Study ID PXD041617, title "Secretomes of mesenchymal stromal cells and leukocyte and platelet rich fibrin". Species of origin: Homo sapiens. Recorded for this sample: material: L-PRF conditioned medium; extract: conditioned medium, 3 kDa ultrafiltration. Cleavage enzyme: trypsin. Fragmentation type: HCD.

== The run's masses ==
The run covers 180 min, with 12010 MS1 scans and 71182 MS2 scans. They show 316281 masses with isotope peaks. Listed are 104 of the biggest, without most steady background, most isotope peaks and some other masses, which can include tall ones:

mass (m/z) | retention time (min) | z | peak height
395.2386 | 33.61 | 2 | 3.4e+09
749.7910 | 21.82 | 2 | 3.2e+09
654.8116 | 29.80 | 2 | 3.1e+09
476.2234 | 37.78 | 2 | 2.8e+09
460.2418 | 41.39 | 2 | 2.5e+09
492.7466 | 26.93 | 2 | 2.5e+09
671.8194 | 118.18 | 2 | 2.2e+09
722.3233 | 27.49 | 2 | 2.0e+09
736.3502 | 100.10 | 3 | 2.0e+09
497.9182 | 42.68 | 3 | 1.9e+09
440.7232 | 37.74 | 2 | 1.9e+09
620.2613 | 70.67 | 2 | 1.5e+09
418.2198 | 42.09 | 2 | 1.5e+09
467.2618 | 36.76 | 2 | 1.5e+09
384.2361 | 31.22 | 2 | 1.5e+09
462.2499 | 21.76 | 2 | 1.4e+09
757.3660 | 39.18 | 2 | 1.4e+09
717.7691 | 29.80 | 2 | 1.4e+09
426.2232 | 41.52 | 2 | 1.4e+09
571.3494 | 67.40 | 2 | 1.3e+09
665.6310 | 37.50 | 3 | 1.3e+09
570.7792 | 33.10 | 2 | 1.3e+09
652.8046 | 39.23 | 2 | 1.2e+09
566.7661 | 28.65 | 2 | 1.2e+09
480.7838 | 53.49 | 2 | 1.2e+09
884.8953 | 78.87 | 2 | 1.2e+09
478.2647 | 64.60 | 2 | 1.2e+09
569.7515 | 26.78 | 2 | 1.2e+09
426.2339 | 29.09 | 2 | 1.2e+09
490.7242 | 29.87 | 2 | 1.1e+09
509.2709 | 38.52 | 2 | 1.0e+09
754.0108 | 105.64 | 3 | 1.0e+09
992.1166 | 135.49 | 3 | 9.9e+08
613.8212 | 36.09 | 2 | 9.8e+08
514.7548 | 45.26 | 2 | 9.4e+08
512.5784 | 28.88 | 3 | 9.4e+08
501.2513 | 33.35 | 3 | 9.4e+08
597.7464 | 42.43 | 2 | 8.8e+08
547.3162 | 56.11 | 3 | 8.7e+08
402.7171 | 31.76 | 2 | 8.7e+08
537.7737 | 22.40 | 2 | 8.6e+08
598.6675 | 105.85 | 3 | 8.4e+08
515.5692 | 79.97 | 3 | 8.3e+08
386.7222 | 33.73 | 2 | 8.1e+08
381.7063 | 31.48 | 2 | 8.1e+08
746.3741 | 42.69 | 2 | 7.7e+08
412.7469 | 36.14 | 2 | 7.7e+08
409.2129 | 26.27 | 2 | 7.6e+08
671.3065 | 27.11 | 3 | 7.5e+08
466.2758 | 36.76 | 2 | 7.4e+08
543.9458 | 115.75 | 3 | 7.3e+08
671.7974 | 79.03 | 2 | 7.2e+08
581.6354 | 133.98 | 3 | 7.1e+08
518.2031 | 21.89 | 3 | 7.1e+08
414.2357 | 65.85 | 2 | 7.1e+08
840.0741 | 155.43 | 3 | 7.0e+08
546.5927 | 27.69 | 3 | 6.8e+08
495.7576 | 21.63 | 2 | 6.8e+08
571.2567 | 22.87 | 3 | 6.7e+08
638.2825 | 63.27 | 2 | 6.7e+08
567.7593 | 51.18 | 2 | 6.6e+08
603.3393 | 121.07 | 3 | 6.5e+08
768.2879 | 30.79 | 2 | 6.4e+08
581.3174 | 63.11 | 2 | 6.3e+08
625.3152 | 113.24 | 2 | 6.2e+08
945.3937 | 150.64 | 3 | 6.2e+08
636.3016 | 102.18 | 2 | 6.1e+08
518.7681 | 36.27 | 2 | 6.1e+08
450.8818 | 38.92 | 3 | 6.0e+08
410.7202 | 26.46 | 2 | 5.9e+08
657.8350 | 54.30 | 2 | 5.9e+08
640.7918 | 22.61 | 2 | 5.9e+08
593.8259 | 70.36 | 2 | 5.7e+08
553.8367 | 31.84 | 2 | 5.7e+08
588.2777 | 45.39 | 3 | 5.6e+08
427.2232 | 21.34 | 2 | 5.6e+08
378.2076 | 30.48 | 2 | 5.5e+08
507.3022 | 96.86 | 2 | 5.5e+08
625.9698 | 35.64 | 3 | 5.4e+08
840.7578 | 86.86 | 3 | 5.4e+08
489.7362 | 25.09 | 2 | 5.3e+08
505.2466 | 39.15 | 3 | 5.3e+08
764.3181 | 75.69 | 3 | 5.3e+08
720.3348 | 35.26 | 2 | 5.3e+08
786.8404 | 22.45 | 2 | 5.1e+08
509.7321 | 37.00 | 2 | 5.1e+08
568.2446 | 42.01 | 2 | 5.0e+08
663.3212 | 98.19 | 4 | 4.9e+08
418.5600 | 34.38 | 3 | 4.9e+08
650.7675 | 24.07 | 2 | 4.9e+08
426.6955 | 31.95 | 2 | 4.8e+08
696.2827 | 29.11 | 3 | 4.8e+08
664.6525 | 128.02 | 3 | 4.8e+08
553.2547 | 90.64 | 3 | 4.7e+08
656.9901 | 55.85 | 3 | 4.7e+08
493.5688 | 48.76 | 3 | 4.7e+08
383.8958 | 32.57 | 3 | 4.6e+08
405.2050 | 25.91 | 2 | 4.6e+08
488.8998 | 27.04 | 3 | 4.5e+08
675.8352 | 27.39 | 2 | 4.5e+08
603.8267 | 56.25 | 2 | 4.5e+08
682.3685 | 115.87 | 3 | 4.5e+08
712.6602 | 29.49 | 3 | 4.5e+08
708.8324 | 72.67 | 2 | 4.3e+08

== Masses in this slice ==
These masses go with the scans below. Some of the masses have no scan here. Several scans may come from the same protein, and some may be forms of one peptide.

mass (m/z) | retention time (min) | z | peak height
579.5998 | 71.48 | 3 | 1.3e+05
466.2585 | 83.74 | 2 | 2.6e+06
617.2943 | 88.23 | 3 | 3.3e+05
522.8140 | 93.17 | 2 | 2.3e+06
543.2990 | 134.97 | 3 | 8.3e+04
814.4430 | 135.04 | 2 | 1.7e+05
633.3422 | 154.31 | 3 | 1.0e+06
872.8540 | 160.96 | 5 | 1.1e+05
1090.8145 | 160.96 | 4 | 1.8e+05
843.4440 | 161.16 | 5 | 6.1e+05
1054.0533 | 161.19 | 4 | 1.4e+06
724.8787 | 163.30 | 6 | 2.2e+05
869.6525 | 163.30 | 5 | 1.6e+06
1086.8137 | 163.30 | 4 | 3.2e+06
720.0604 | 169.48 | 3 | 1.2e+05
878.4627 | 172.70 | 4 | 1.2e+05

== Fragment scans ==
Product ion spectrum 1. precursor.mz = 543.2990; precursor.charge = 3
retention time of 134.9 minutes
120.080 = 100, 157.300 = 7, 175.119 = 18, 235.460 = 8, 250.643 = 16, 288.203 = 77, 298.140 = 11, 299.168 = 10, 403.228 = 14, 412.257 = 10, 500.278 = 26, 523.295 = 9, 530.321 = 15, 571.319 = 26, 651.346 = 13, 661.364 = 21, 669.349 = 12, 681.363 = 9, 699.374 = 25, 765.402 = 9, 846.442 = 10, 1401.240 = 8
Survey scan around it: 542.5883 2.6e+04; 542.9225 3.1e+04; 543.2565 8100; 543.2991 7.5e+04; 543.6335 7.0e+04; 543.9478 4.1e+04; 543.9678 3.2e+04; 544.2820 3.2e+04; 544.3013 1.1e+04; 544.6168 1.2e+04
Labelled peaks: 175.119 = y1 +R | 288.203 = y2 +L | 403.228 = y3 +D | 500.278 = y4 +P | 250.643 = y4^2 | 571.319 = y5 +A | 699.374 = y6 +Q | 846.442 = y7 +F | 299.168 = b3 +QLG | 412.257 = b4 +L | 669.349 = b6 +QE | 681.363 = y6-H2O | 523.295 = b5-NH3 | 651.346 = b6-H2O | 765.402 = b7-NH3 | 120.080 = imm. F
Putative IDs:
  QLGLQELFQAPDLR | 0.99
Protein: Alpha-2-antiplasmin (SERPINF2, P08697)

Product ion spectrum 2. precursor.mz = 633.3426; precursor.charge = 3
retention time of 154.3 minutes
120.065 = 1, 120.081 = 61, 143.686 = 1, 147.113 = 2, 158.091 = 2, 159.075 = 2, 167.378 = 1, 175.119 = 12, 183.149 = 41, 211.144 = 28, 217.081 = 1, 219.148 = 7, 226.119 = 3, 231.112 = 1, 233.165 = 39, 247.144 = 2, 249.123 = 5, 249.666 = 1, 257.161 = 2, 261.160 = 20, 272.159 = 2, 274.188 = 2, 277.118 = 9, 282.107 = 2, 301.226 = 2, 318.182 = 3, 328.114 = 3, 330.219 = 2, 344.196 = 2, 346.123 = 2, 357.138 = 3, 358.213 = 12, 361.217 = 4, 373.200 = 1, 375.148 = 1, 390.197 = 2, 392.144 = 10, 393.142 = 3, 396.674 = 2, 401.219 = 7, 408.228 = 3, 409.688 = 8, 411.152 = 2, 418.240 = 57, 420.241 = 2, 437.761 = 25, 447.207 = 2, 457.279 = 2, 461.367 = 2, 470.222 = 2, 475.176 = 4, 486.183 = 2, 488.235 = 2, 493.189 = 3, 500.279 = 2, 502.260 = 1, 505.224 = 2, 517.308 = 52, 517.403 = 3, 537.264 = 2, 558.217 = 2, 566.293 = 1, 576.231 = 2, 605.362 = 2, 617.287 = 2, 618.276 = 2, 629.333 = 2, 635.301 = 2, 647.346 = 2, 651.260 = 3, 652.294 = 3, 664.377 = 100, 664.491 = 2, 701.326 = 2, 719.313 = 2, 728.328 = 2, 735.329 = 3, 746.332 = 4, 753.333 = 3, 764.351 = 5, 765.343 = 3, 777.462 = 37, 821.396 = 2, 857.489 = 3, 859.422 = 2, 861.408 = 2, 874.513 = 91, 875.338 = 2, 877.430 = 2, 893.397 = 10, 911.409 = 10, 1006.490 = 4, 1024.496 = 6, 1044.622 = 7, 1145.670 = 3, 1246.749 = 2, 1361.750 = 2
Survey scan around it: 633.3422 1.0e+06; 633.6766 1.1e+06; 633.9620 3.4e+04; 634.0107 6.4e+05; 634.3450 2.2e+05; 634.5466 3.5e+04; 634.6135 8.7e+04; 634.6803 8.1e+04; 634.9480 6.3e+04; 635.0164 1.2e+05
Labelled peaks: 175.119 = y1 +R | 274.188 = y2 +V | 361.217 = y3 +S | 418.240 = y4 +G | 517.308 = y5 +V | 664.377 = y6 +F | 777.462 = y7 +L | 874.513 = y8 +P | 437.761 = y8^2 | 1044.622 = y10 +GL | 1145.670 = y11 +T | 1361.750 = y13 +DT | 261.160 = b2 +FI | 408.228 = b3 +F | 537.264 = b4 +E | 652.294 = b5 +D | 753.333 = b6 +T | 911.409 = b8 +TG | 1024.496 = b9 +L | 158.091 = y1-NH3 | 257.161 = y2-NH3 | 344.196 = y3-NH3 | 401.219 = y4-NH3 | 500.279 = y5-NH3 | 647.346 = y6-NH3 | 857.489 = y8-NH3 | 735.329 = b6-H2O | 893.397 = b8-H2O | 1006.490 = b9-H2O | 233.165 = a2 | 159.075 = int(TG) | 183.149 = int(LP-CO) | 211.144 = int(LP) | 217.081 = int(DT) | 219.148 = int(FV-CO) | 247.144 = int(FV) | 249.123 = int(FE-CO) | 272.159 = int(TGL) | 277.118 = int(FE) | 328.114 = int(EDT-H2O) | 346.123 = int(EDT) | 358.213 = int(PLF) | 375.148 = int(DTTG) | 392.144 = int(FED) | 457.279 = int(PLFV) | 493.189 = int(FEDT) | 120.081 = imm. F
Putative IDs:
  FIFEDTTGLPLFVGSVR | 0.99
Protein: Alpha-2-antiplasmin (SERPINF2, P08697)

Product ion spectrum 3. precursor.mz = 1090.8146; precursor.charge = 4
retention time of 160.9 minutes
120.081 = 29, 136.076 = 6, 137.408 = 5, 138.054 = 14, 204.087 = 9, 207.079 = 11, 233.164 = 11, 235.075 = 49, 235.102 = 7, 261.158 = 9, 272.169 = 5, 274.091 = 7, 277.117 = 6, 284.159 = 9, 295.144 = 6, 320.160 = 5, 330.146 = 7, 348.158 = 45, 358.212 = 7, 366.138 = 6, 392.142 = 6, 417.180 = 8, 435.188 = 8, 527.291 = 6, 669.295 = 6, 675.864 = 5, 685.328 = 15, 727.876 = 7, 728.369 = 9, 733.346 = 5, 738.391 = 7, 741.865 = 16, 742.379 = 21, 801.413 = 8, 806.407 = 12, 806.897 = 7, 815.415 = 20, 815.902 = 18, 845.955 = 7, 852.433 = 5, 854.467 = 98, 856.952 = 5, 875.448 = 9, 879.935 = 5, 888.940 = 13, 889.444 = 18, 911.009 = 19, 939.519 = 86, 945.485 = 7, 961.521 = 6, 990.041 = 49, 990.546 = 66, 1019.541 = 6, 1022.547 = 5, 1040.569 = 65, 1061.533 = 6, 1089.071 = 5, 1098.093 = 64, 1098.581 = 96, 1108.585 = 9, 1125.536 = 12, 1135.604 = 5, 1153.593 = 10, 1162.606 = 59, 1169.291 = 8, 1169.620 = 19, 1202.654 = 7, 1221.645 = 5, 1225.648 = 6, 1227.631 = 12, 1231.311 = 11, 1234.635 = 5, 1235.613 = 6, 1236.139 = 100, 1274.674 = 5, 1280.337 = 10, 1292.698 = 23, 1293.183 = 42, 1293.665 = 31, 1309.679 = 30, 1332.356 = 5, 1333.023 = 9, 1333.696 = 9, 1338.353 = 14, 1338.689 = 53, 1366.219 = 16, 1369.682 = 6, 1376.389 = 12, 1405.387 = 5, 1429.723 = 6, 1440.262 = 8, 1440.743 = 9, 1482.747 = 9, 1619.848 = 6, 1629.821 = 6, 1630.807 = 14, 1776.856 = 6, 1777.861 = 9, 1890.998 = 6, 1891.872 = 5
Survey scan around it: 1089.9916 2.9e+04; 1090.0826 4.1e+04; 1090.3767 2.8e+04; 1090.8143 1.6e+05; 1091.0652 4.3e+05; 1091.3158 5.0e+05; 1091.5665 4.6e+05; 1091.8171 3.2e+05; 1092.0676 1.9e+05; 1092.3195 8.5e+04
Labelled peaks: 272.169 = y2 +PR | 527.291 = y5 +PSA | 738.391 = y7 +PN | 852.433 = y8 +N | 675.864 = y13^2 | 854.467 = y16^2 +PLF | 911.009 = y17^2 +L | 939.519 = y18^2 +G | 990.041 = y19^2 +T | 1040.569 = y20^2 +T | 1098.093 = y21^2 +D | 1162.606 = y22^2 +E | 1236.139 = y23^2 +F | 1292.698 = y24^2 +I | 1366.219 = y25^2 +F | 1169.291 = y31^3 | 1231.311 = y33^3 +SV | 1280.337 = y34^3 +F | 1338.353 = y36^3 +SS | 235.075 = b2 +M(ox)S | 348.158 = b3 +L | 435.188 = b4 +S | 669.295 = b6 +SF | 1125.536 = b10 | 1369.682 = b12 +PF | 685.328 = b12^2 | 1482.747 = b13 +L | 741.865 = b13^2 | 1629.821 = b14 +F | 815.415 = b14^2 | 1776.856 = b15 +F | 888.940 = b15^2 | 945.485 = b16^2 +I | 1234.635 = y12-NH3 | 1333.696 = y13-NH3 | 845.955 = y16-NH3^2 | 1089.071 = y21-H2O^2 | 1153.593 = y22-H2O^2 | 1227.631 = y23-NH3^2 | 284.159 = b3-CH4SO | 330.146 = b3-H2O | 417.180 = b4-H2O | 1061.533 = b10-CH4SO | 733.346 = b13-NH3^2 | 806.407 = b14-H2O^2 | 806.897 = b14-NH3^2 | 879.935 = b15-H2O^2 | 207.079 = a2 | 320.160 = a3 | 233.164 = int(FL-CO) | 261.158 = int(FL) | 277.117 = int(FE) | 295.144 = int(FF) | 358.212 = int(PFL) | 392.142 = int(FED) | 120.081 = imm. F | 889.444 = b15^2+i | 990.546 = y19^2+i | 1169.620 = y31^3+i | 1338.689 = y36^3+i | 1777.861 = b15+i
Putative IDs:
  M(ox)SLSSFSVNRPFLFFIFEDTTGLPLFVGSVRNPNPSAPR | 0.99
Protein: Alpha-2-antiplasmin (SERPINF2, P08697)

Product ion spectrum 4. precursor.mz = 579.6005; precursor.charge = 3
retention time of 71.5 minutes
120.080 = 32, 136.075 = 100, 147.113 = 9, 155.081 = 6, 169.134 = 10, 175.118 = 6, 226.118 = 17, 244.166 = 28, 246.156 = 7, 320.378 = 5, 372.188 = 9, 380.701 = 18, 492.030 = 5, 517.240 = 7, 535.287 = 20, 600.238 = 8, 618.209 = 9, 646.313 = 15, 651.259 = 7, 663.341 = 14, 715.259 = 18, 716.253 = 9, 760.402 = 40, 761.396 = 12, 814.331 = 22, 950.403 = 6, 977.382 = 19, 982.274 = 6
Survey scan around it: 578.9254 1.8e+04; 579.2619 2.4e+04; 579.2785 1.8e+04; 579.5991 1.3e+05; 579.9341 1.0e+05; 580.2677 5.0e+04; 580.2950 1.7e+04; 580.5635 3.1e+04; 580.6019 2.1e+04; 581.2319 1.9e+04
Labelled peaks: 147.113 = y1 +K | 244.166 = y2 +P | 535.287 = y5 +FGS | 663.341 = y6 +Q | 760.402 = y7 +P | 380.701 = y7^2 | 814.331 = b7 | 977.382 = b8 +Y | 646.313 = y6-NH3 | 372.188 = y7-NH3^2 | 169.134 = a2 | 226.118 = int(PQ) | 517.240 = int(PQFGS) | 618.209 = int(PM(ox)EED) | 715.259 = int(PPM(ox)EED) | 120.080 = imm. F | 136.075 = imm. Y
Putative IDs:
  VPPM(ox)EEDYPQFGSPK | 0.75
  VP(ox)PMEEDYPQFGSPK | 0.05
  VPP(ox)MEEDYPQFGSPK | 0.05
Protein: Alpha-2-antiplasmin (SERPINF2, P08697)

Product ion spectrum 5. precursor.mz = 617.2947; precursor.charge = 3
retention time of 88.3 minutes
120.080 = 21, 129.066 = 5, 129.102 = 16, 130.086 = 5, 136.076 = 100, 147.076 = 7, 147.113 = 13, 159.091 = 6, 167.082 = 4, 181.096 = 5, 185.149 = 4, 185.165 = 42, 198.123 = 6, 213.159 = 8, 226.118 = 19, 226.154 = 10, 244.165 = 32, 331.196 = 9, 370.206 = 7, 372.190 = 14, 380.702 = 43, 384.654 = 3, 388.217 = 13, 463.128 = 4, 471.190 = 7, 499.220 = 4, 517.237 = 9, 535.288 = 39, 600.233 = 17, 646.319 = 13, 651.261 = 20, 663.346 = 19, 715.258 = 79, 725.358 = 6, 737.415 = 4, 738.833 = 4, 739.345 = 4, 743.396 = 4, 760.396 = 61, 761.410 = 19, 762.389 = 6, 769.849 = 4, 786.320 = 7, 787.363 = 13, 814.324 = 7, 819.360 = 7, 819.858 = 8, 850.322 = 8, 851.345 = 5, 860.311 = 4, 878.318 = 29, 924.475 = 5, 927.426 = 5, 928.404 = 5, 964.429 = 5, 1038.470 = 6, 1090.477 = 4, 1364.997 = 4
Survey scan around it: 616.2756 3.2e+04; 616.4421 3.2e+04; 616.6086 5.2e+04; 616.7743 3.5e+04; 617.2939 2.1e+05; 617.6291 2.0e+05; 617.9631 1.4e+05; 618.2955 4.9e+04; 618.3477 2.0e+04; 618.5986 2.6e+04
Labelled peaks: 147.113 = y1 +K | 244.165 = y2 +P | 331.196 = y3 +S | 388.217 = y4 +G | 535.288 = y5 +F | 663.346 = y6 +Q | 760.396 = y7 +P | 380.702 = y7^2 | 1038.470 = y9 +DY | 819.360 = y14^2 | 213.159 = b2 +LV | 927.426 = b8 | 1090.477 = b9 +Y | 129.102 = y1-H2O | 130.086 = y1-NH3 | 226.154 = y2-H2O | 370.206 = y4-H2O | 646.319 = y6-NH3 | 372.190 = y7-NH3^2 | 787.363 = y14-CH4SO^2 | 185.165 = a2 | 198.123 = int(PQ-CO) | 226.118 = int(PQ) | 471.190 = int(PPM(ox)E) | 517.237 = int(PQFGS) | 600.233 = int(PPM(ox)EE) | 715.258 = int(PPM(ox)EED) | 120.080 = imm. F | 136.076 = imm. Y | 819.858 = y14^2+i
Putative IDs:
  LVPPM(ox)EEDYPQFGSPK | 0.99
Protein: Alpha-2-antiplasmin (SERPINF2, P08697)

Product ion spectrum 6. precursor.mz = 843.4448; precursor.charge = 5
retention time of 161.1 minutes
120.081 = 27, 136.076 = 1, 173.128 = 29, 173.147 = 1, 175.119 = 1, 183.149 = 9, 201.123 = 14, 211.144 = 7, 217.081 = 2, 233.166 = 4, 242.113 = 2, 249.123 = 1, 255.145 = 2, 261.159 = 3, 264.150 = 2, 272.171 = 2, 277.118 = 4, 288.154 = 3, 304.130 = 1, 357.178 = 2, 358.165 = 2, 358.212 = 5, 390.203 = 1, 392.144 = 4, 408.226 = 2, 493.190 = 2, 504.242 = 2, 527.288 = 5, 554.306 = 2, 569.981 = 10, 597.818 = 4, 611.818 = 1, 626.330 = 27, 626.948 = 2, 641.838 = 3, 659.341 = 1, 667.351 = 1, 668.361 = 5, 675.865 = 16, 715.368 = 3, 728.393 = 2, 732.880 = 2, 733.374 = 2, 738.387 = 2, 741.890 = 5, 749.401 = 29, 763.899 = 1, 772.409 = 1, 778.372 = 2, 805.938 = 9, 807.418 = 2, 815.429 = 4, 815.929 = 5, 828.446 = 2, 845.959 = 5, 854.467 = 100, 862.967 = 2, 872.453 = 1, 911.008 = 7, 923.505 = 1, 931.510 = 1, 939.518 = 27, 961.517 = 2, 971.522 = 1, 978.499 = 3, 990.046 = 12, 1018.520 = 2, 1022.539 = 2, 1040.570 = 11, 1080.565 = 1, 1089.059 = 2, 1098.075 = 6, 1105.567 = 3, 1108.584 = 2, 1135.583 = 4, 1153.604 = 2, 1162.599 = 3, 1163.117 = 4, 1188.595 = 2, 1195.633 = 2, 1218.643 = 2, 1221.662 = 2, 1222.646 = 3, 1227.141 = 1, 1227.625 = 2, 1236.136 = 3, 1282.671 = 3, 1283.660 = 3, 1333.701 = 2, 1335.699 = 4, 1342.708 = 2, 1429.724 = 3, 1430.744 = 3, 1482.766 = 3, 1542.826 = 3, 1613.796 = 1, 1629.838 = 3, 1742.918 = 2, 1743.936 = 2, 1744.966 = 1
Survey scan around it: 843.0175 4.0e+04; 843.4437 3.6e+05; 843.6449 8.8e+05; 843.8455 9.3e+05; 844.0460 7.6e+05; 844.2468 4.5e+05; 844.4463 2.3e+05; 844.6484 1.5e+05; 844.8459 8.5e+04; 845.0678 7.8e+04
Relative to scan 3, the neutral mass is about 147.04 Da lighter. Shared peaks include scan 3's y16^2, y17^2, y18^2, y19^2, y20^2, y21^2, y22^2 and y23^2. Shifted by that mass, divided by the ion's charge: that scan's b3 to 201.123 (b2 here), b4 to 288.154 (b3 here), b10 to 978.499 (b9 here), b12^2 to 611.818 (b11^2 here), b13 to 1335.699 (b12 here).
Labelled peaks: 175.119 = y1 +R | 272.171 = y2 +P | 527.288 = y5 +PSA | 264.150 = y5^2 | 738.387 = y7 +PN | 554.306 = y10^2 +VRN | 597.818 = y11^2 +S | 626.330 = y12^2 +G | 675.865 = y13^2 +V | 749.401 = y14^2 +F | 805.938 = y15^2 +L | 854.467 = y16^2 +P | 569.981 = y16^3 | 911.008 = y17^2 +L | 939.518 = y18^2 +G | 990.046 = y19^2 +T | 1040.570 = y20^2 +T | 1098.075 = y21^2 +D | 1162.599 = y22^2 +E | 1236.136 = y23^2 +F | 201.123 = b2 +SL | 288.154 = b3 +S | 978.499 = b9 | 611.818 = b11^2 +PF | 1335.699 = b12 +L | 668.361 = b12^2 | 1482.766 = b13 +F | 741.890 = b13^2 | 1629.838 = b14 +F | 815.429 = b14^2 | 1742.918 = b15 +I | 255.145 = y2-NH3 | 1333.701 = y13-NH3 | 667.351 = y13-NH3^2 | 845.959 = y16-NH3^2 | 1089.059 = y21-H2O^2 | 1153.604 = y22-H2O^2 | 1227.141 = y23-H2O^2 | 1227.625 = y23-NH3^2 | 1283.660 = y24-H2O^2 | 1430.744 = y26-H2O^2 | 357.178 = b4-H2O | 504.242 = b5-H2O | 659.341 = b12-H2O^2 | 732.880 = b13-H2O^2 | 733.374 = b13-NH3^2 | 862.967 = b15-H2O^2 | 1188.595 = b21-NH3^2 | 173.128 = a2 | 183.149 = int(LP-CO) | 211.144 = int(LP) | 217.081 = int(DT) | 233.166 = int(FL-CO) | 249.123 = int(FE-CO) | 261.159 = int(FL) | 277.118 = int(FE) | 358.212 = int(PFL) | 390.203 = int(IFE) | 392.144 = int(FED) | 408.226 = int(FLF) | 493.190 = int(FEDT) | 120.081 = imm. F | 815.929 = b14^2+i | 1743.936 = b15+i
Putative IDs:
  SLSSFSVNRPFLFFIFEDTTGLPLFVGSVRNPNPSAPR | 0.99
Protein: Alpha-2-antiplasmin (SERPINF2, P08697)

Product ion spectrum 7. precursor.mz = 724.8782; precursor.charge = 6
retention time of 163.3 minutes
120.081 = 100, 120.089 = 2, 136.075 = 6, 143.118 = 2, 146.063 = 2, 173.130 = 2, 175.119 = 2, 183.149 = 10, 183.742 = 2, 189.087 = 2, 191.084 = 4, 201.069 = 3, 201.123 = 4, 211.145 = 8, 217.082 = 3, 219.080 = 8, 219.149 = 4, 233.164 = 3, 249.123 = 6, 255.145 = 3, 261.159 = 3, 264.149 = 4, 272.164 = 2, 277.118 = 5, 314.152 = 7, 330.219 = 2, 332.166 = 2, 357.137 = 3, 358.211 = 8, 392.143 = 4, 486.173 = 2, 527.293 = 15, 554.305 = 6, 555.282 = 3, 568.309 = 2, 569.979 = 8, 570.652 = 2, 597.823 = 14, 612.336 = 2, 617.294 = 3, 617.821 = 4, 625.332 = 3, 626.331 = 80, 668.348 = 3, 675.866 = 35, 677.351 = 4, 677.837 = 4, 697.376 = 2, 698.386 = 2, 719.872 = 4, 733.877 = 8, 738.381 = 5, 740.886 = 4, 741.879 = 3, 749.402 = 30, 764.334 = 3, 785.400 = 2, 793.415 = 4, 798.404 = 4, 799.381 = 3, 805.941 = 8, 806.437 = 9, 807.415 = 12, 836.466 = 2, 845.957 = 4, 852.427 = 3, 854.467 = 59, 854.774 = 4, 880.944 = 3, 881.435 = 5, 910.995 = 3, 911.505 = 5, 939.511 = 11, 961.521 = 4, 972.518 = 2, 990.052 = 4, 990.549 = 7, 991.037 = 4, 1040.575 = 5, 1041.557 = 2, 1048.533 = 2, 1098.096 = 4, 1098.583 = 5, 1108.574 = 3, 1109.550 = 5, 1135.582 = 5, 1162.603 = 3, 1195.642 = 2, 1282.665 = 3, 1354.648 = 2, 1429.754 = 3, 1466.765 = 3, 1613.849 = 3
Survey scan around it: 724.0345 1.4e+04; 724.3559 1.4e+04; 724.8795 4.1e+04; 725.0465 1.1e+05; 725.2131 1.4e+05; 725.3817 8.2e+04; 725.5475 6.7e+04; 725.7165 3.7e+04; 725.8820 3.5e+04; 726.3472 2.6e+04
Against scan 3, the neutral mass is about 16.00 Da lighter. Recurring here: scan 3's y13^2, y16^2, y17^2, y18^2, y19^2, y20^2, y21^2 and y22^2. Shifted by that mass, divided by the ion's charge: that scan's b10 to 1109.550, b13 to 1466.765, b13^2 to 733.877, b14^2 to 807.415, b15^2 to 880.944.
Labelled peaks: 175.119 = y1 +R | 527.293 = y5 | 264.149 = y5^2 | 738.381 = y7 +PN | 852.427 = y8 +N | 554.305 = y10^2 +VR | 597.823 = y11^2 +S | 626.331 = y12^2 +G | 675.866 = y13^2 +V | 749.402 = y14^2 +F | 805.941 = y15^2 +L | 854.467 = y16^2 +P | 569.979 = y16^3 | 910.995 = y17^2 +L | 939.511 = y18^2 +G | 990.052 = y19^2 +T | 1040.575 = y20^2 +T | 1098.096 = y21^2 +D | 1162.603 = y22^2 +E | 219.080 = b2 +MS | 332.166 = b3 +L | 1109.550 = b10 | 555.282 = b10^2 | 1466.765 = b13 +PFL | 733.877 = b13^2 | 807.415 = b14^2 +F | 880.944 = b15^2 +F | 255.145 = y2-NH3 | 617.821 = y12-NH3^2 | 740.886 = y14-NH3^2 | 845.957 = y16-NH3^2 | 201.069 = b2-H2O | 314.152 = b3-H2O | 798.404 = b14-H2O^2 | 191.084 = a2 | 173.130 = int(SL-CO) | 183.149 = int(LP-CO) | 189.087 = int(DT-CO) | 201.123 = int(SL) | 211.145 = int(LP) | 217.082 = int(DT) | 233.164 = int(FL-CO) | 249.123 = int(FE-CO) | 261.159 = int(FL) | 277.118 = int(FE) | 358.211 = int(PFL) | 392.143 = int(FED) | 120.081 = imm. F | 806.437 = y15^2+i | 990.549 = y19^2+i
Putative IDs:
  MSLSSFSVNRPFLFFIFEDTTGLPLFVGSVRNPNPSAPR | 0.99
Protein: Alpha-2-antiplasmin (SERPINF2, P08697)

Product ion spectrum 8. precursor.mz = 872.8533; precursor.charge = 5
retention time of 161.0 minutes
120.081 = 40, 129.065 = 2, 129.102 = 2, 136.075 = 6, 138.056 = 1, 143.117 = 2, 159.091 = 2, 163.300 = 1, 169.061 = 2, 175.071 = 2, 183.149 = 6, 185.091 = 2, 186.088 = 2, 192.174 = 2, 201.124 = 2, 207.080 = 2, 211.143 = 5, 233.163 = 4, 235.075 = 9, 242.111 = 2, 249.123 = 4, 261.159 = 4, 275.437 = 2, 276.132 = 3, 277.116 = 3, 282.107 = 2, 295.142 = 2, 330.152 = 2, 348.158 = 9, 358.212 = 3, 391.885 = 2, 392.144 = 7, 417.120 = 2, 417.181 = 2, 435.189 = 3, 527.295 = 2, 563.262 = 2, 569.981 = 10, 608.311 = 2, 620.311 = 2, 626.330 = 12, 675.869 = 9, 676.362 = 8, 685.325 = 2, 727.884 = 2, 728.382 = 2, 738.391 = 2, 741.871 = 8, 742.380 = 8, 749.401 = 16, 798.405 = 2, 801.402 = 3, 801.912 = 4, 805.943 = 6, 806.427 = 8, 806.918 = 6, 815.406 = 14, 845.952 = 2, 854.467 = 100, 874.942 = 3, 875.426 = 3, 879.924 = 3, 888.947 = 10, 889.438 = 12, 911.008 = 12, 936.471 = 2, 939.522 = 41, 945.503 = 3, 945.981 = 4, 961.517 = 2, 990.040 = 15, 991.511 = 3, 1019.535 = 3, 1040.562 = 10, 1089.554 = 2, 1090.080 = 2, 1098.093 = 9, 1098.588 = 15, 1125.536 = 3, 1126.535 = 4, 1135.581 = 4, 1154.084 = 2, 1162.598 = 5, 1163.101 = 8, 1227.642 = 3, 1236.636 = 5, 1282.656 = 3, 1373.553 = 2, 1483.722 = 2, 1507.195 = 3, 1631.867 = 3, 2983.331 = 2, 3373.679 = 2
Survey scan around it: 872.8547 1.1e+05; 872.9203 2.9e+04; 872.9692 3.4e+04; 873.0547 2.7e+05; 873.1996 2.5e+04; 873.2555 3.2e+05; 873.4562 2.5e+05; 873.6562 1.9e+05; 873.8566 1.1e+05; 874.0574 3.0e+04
Same neutral mass as scan 3, in a different charge state and at about the same time. The peaks in common include that scan's y13^2, y16^2, y17^2, y18^2, y19^2, y20^2, y21^2 and y22^2.
Labelled peaks: 527.295 = y5 | 738.391 = y7 +PN | 626.330 = y12^2 | 675.869 = y13^2 +V | 749.401 = y14^2 +F | 805.943 = y15^2 +L | 854.467 = y16^2 +P | 569.981 = y16^3 | 911.008 = y17^2 +L | 939.522 = y18^2 +G | 990.040 = y19^2 +T | 1040.562 = y20^2 +T | 1098.093 = y21^2 +D | 1162.598 = y22^2 +E | 235.075 = b2 +M(ox)S | 348.158 = b3 +L | 435.189 = b4 +S | 1125.536 = b10 | 563.262 = b10^2 | 685.325 = b12^2 +PF | 741.871 = b13^2 +L | 815.406 = b14^2 +F | 888.947 = b15^2 +F | 991.511 = y9-NH3 | 845.952 = y16-NH3^2 | 1089.554 = y21-NH3^2 | 1154.084 = y22-NH3^2 | 1227.642 = y23-NH3^2 | 330.152 = b3-H2O | 417.181 = b4-H2O | 879.924 = b15-H2O^2 | 936.471 = b16-H2O^2 | 207.080 = a2 | 175.071 = int(SS) | 183.149 = int(LP-CO) | 185.091 = int(PS) | 201.124 = int(SL) | 211.143 = int(LP) | 233.163 = int(FL-CO) | 249.123 = int(FE-CO) | 261.159 = int(FL) | 277.116 = int(FE) | 295.142 = int(FF) | 358.212 = int(PFL) | 392.144 = int(FED) | 120.081 = imm. F | 1098.588 = y21^2+i | 1126.535 = b10+i | 1163.101 = y22^2+i
Putative IDs:
  M(ox)SLSSFSVNRPFLFFIFEDTTGLPLFVGSVRNPNPSAPR | 0.99
Protein: Alpha-2-antiplasmin (SERPINF2, P08697)

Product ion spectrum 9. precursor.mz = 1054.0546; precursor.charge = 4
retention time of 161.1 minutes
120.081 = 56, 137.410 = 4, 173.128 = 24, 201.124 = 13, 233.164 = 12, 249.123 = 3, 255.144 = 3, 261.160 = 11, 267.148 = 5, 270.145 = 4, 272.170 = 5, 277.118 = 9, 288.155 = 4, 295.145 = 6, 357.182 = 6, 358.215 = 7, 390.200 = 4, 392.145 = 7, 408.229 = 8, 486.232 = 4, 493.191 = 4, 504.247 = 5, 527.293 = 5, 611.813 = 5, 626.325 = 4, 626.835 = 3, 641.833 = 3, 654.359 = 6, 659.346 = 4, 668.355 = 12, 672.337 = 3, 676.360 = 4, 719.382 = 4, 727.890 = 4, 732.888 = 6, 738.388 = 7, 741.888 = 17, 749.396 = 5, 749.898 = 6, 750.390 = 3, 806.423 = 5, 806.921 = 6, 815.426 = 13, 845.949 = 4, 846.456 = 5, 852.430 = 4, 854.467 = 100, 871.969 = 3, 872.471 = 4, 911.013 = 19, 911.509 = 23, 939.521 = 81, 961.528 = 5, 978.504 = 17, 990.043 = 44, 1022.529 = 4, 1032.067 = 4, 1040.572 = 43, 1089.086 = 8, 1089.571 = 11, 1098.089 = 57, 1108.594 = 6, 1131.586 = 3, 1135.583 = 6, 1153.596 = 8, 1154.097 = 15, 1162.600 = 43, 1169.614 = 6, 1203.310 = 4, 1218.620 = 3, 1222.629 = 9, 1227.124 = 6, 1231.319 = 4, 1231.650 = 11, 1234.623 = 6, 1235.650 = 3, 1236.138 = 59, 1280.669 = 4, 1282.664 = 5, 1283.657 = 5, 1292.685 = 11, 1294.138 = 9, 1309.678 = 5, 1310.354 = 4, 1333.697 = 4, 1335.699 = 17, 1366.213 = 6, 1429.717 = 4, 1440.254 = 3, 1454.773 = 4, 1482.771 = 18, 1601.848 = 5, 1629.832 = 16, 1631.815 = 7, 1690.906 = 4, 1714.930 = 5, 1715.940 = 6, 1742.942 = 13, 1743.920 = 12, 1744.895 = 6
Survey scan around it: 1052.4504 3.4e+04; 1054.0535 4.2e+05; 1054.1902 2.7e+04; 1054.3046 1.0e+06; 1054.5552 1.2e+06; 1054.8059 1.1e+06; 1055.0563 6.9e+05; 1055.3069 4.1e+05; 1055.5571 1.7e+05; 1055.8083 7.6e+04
The same neutral mass as scan 6, in a different charge state and at about the same time. Recurring here: scan 6's y16^2, y17^2, y18^2, y19^2, y20^2, y21^2, y22^2 and y23^2.
Labelled peaks: 272.170 = y2 +PR | 527.293 = y5 +PSA | 738.388 = y7 +PN | 852.430 = y8 +N | 626.325 = y12^2 | 749.396 = y14^2 +FV | 854.467 = y16^2 +PL | 911.013 = y17^2 +L | 939.521 = y18^2 +G | 990.043 = y19^2 +T | 1040.572 = y20^2 +T | 1098.089 = y21^2 +D | 1162.600 = y22^2 +E | 1236.138 = y23^2 +F | 1292.685 = y24^2 +I | 1366.213 = y25^2 +F | 1231.319 = y33^3 | 201.124 = b2 +SL | 288.155 = b3 +S | 978.504 = b9 | 1222.629 = b11 +PF | 611.813 = b11^2 | 1335.699 = b12 +L | 668.355 = b12^2 | 1482.771 = b13 +F | 741.888 = b13^2 | 1629.832 = b14 +F | 815.426 = b14^2 | 1742.942 = b15 +I | 871.969 = b15^2 | 255.144 = y2-NH3 | 1234.623 = y12-NH3 | 1333.697 = y13-NH3 | 1690.906 = y16-NH3 | 845.949 = y16-NH3^2 | 1032.067 = y20-NH3^2 | 1089.086 = y21-H2O^2 | 1153.596 = y22-H2O^2 | 1154.097 = y22-NH3^2 | 1227.124 = y23-H2O^2 | 1283.657 = y24-H2O^2 | 1744.895 = y31-NH3^2 | 270.145 = b3-H2O | 357.182 = b4-H2O | 504.247 = b5-H2O | 659.346 = b12-H2O^2 | 732.888 = b13-H2O^2 | 806.423 = b14-H2O^2 | 806.921 = b14-NH3^2 | 173.128 = a2 | 1454.773 = a13 | 1601.848 = a14 | 1714.930 = a15 | 233.164 = int(FL-CO) | 249.123 = int(FE-CO) | 261.160 = int(FL) | 267.148 = int(FF-CO) | 277.118 = int(FE) | 295.145 = int(FF) | 390.200 = int(IFE) | 392.145 = int(FED) | 408.229 = int(FLF) | 493.191 = int(FEDT) | 120.081 = imm. F | 749.898 = y14^2+i | 846.456 = y16-NH3^2+i | 872.471 = b15^2+i | 911.509 = y17^2+i | 1231.650 = y33^3+i | 1715.940 = a15+i
Putative IDs:
  SLSSFSVNRPFLFFIFEDTTGLPLFVGSVRNPNPSAPR | 0.99
Protein: Alpha-2-antiplasmin (SERPINF2, P08697)

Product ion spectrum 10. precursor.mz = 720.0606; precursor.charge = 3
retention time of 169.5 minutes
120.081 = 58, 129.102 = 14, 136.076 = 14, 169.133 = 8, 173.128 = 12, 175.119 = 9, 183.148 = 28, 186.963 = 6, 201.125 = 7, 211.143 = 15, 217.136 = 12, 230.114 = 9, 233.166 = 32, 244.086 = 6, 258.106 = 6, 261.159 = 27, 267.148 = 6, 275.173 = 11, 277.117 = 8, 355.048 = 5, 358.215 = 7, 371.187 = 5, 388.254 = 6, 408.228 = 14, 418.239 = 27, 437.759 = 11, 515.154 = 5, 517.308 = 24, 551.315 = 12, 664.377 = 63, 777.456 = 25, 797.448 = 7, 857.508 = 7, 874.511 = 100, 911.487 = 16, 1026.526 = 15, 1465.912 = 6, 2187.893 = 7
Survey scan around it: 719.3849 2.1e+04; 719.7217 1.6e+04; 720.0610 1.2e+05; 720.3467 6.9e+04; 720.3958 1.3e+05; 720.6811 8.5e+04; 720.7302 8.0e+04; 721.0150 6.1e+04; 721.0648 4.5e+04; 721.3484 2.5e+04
Against scan 2, the neutral mass is about 260.15 Da heavier. Recurring here: scan 2's y1, y4, y5, y6, y7, y8 and y8^2.
Labelled peaks: 175.119 = y1 +R | 418.239 = y4 +GSV | 517.308 = y5 +V | 664.377 = y6 +F | 777.456 = y7 +L | 874.511 = y8 +P | 437.759 = y8^2 | 261.159 = b2 +LF | 408.228 = b3 +F | 233.166 = a2 | 183.148 = int(LP-CO) | 211.143 = int(LP) | 277.117 = int(FE) | 120.081 = imm. F
Putative IDs:
  LFFIFEDTTGLPLFVGSVR | 0.90
Protein: Alpha-2-antiplasmin (SERPINF2, P08697)

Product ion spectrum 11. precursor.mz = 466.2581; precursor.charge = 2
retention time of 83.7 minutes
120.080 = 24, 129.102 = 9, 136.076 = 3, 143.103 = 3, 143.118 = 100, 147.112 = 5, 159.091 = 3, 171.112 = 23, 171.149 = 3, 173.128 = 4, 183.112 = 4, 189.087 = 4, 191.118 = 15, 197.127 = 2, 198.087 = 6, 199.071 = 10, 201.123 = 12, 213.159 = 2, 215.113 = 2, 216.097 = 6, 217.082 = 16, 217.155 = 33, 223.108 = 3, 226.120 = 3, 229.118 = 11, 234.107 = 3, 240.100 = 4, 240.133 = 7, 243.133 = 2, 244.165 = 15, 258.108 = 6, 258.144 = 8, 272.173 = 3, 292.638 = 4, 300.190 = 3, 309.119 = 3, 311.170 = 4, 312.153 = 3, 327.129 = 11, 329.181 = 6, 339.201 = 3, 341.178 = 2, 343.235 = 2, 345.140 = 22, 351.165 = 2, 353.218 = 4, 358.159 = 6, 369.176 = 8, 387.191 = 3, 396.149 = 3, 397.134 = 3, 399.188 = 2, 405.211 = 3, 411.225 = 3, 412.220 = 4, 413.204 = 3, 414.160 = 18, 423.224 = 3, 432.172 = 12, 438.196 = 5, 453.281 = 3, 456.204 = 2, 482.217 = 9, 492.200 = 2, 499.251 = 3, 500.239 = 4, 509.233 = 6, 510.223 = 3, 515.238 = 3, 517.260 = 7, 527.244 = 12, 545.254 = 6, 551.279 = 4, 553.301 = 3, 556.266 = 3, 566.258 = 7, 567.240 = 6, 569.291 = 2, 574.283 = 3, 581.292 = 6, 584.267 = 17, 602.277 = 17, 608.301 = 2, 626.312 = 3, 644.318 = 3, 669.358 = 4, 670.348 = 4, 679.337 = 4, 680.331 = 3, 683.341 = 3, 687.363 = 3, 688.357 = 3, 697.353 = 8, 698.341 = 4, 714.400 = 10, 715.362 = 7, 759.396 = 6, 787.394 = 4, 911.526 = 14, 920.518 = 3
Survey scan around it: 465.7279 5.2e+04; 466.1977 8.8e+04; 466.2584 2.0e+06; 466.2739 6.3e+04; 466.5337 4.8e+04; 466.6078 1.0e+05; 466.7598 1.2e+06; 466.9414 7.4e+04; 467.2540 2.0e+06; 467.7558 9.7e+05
Labelled peaks: 217.155 = y2 +VV | 171.112 = b2 +GI | 258.144 = b3 +S | 387.191 = b4 +E | 515.238 = b5 +Q | 602.277 = b6 +S | 715.362 = b7 +L | 240.133 = b3-H2O | 369.176 = b4-H2O | 584.267 = b6-H2O | 697.353 = b7-H2O | 698.341 = b7-NH3 | 143.118 = a2 | 574.283 = a6 | 687.363 = a7 | 300.190 = int(SLV) | 311.170 = int(QSL-H2O) | 327.129 = int(SEQ-H2O) | 329.181 = int(QSL) | 345.140 = int(SEQ) | 432.172 = int(SEQS)
Putative IDs:
  GISEQSLVV | 0.99
Protein: Alpha-2-antiplasmin (SERPINF2, P08697)

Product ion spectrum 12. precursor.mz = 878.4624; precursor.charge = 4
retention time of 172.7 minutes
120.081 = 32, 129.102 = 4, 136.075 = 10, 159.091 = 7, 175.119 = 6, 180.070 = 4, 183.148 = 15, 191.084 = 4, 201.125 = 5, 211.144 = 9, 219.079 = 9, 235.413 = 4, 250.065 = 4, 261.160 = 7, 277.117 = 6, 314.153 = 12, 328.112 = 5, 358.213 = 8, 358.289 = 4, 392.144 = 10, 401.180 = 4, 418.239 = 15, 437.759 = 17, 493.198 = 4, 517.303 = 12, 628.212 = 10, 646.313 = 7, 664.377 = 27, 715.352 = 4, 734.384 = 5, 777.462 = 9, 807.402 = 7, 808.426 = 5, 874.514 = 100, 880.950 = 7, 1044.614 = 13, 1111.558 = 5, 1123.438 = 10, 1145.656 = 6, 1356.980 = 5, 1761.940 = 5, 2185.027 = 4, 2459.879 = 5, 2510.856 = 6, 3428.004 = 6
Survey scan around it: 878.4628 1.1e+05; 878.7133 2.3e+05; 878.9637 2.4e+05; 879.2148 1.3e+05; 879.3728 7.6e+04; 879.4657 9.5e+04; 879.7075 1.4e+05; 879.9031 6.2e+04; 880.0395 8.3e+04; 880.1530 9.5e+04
Against scan 7, this peptide measures about 833.41 Da lighter. Shared peaks include scan 7's b2, b14^2, b15^2 and y1. Shifted by that mass, divided by the ion's charge: that scan's y16^2 to 437.759 (y8^2 here).
Labelled peaks: 175.119 = y1 +R | 418.239 = y4 +GSV | 517.303 = y5 +V | 664.377 = y6 +F | 777.462 = y7 +L | 874.514 = y8 +P | 437.759 = y8^2 | 1044.614 = y10 +GL | 1145.656 = y11 +T | 219.079 = b2 +MS | 807.402 = b14^2 | 880.950 = b15^2 +F | 314.153 = b3-H2O | 401.180 = b4-H2O | 191.084 = a2 | 183.148 = int(LP-CO) | 211.144 = int(LP) | 261.160 = int(FL) | 277.117 = int(FE) | 358.213 = int(PFL) | 392.144 = int(FED) | 120.081 = imm. F
Putative IDs:
  MSLSSFSVNRPFLFFIFEDTTGLPLFVGSVR | 0.90
Protein: Alpha-2-antiplasmin (SERPINF2, P08697)

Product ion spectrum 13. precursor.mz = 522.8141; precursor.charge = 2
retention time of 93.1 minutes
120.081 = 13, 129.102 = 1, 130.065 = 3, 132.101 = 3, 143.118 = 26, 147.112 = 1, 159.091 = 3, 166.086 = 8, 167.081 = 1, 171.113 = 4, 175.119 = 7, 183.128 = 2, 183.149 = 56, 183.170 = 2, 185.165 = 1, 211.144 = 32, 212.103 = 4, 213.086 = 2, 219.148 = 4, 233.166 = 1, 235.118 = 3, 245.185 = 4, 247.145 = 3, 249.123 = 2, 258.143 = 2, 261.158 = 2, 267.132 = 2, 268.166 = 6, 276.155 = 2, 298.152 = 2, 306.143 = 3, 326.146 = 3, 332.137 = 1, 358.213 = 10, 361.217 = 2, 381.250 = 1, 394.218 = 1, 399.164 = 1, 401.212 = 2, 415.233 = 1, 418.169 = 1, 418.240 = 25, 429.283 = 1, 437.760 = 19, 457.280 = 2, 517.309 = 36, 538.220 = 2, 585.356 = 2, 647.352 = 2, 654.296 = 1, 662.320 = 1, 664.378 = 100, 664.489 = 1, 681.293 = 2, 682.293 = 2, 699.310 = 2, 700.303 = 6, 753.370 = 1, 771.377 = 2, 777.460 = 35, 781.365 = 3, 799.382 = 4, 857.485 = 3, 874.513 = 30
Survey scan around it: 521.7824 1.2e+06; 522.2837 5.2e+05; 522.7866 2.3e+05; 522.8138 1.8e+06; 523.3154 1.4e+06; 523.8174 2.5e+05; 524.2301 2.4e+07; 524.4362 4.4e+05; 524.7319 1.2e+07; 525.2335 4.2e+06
Against scan 2, the neutral mass is about 853.39 Da lighter. Recurring here: scan 2's y1, y3, y4, y5, y6, y7, y8 and y8^2.
Labelled peaks: 175.119 = y1 +R | 361.217 = y3 +SV | 418.240 = y4 +G | 517.309 = y5 +V | 664.378 = y6 +F | 777.460 = y7 +L | 874.513 = y8 +P | 437.760 = y8^2 | 171.113 = b2 +GL | 268.166 = b3 +P | 381.250 = b4 +L | 401.212 = y4-NH3 | 647.352 = y6-NH3 | 857.485 = y8-NH3 | 143.118 = a2 | 183.149 = int(LP-CO) | 211.144 = int(LP) | 219.148 = int(FV-CO) | 233.166 = int(LF-CO) | 247.145 = int(FV) | 261.158 = int(LF) | 358.213 = int(PLF) | 457.280 = int(PLFV) | 120.081 = imm. F
Putative IDs:
  GLPLFVGSVR | 0.99
Protein: Alpha-2-antiplasmin (SERPINF2, P08697)

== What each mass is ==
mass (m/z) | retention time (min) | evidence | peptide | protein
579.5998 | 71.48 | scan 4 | VPPM(ox)EEDYPQFGSPK (site uncertain) | SERPINF2
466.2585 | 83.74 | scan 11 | GISEQSLVV | SERPINF2
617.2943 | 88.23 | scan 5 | LVPPM(ox)EEDYPQFGSPK | SERPINF2
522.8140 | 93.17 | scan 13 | GLPLFVGSVR | SERPINF2
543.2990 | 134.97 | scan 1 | QLGLQELFQAPDLR | SERPINF2
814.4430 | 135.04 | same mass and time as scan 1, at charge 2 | QLGLQELFQAPDLR | SERPINF2
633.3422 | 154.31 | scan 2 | FIFEDTTGLPLFVGSVR | SERPINF2
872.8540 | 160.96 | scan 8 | M(ox)SLSSFSVNRPFLFFIFEDTTGLPLFVGSVRNPNPSAPR | SERPINF2
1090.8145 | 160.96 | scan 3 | M(ox)SLSSFSVNRPFLFFIFEDTTGLPLFVGSVRNPNPSAPR | SERPINF2
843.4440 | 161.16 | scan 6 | SLSSFSVNRPFLFFIFEDTTGLPLFVGSVRNPNPSAPR | SERPINF2
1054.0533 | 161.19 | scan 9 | SLSSFSVNRPFLFFIFEDTTGLPLFVGSVRNPNPSAPR | SERPINF2
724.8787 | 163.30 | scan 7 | MSLSSFSVNRPFLFFIFEDTTGLPLFVGSVRNPNPSAPR | SERPINF2
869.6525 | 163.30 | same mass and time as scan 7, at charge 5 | MSLSSFSVNRPFLFFIFEDTTGLPLFVGSVRNPNPSAPR | SERPINF2
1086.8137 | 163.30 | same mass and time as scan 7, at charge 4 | MSLSSFSVNRPFLFFIFEDTTGLPLFVGSVRNPNPSAPR | SERPINF2
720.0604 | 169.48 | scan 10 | LFFIFEDTTGLPLFVGSVR | SERPINF2
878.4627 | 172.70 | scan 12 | MSLSSFSVNRPFLFFIFEDTTGLPLFVGSVR | SERPINF2

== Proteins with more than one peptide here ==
- Scans 1, 2, 3, 4, 5, 6, 7, 8, 9, 10, 11, 12 and 13: 10 peptides of Alpha-2-antiplasmin (SERPINF2, P08697). These scans cover residues 353-375, 404-442 and 476-491 of its 491 residues.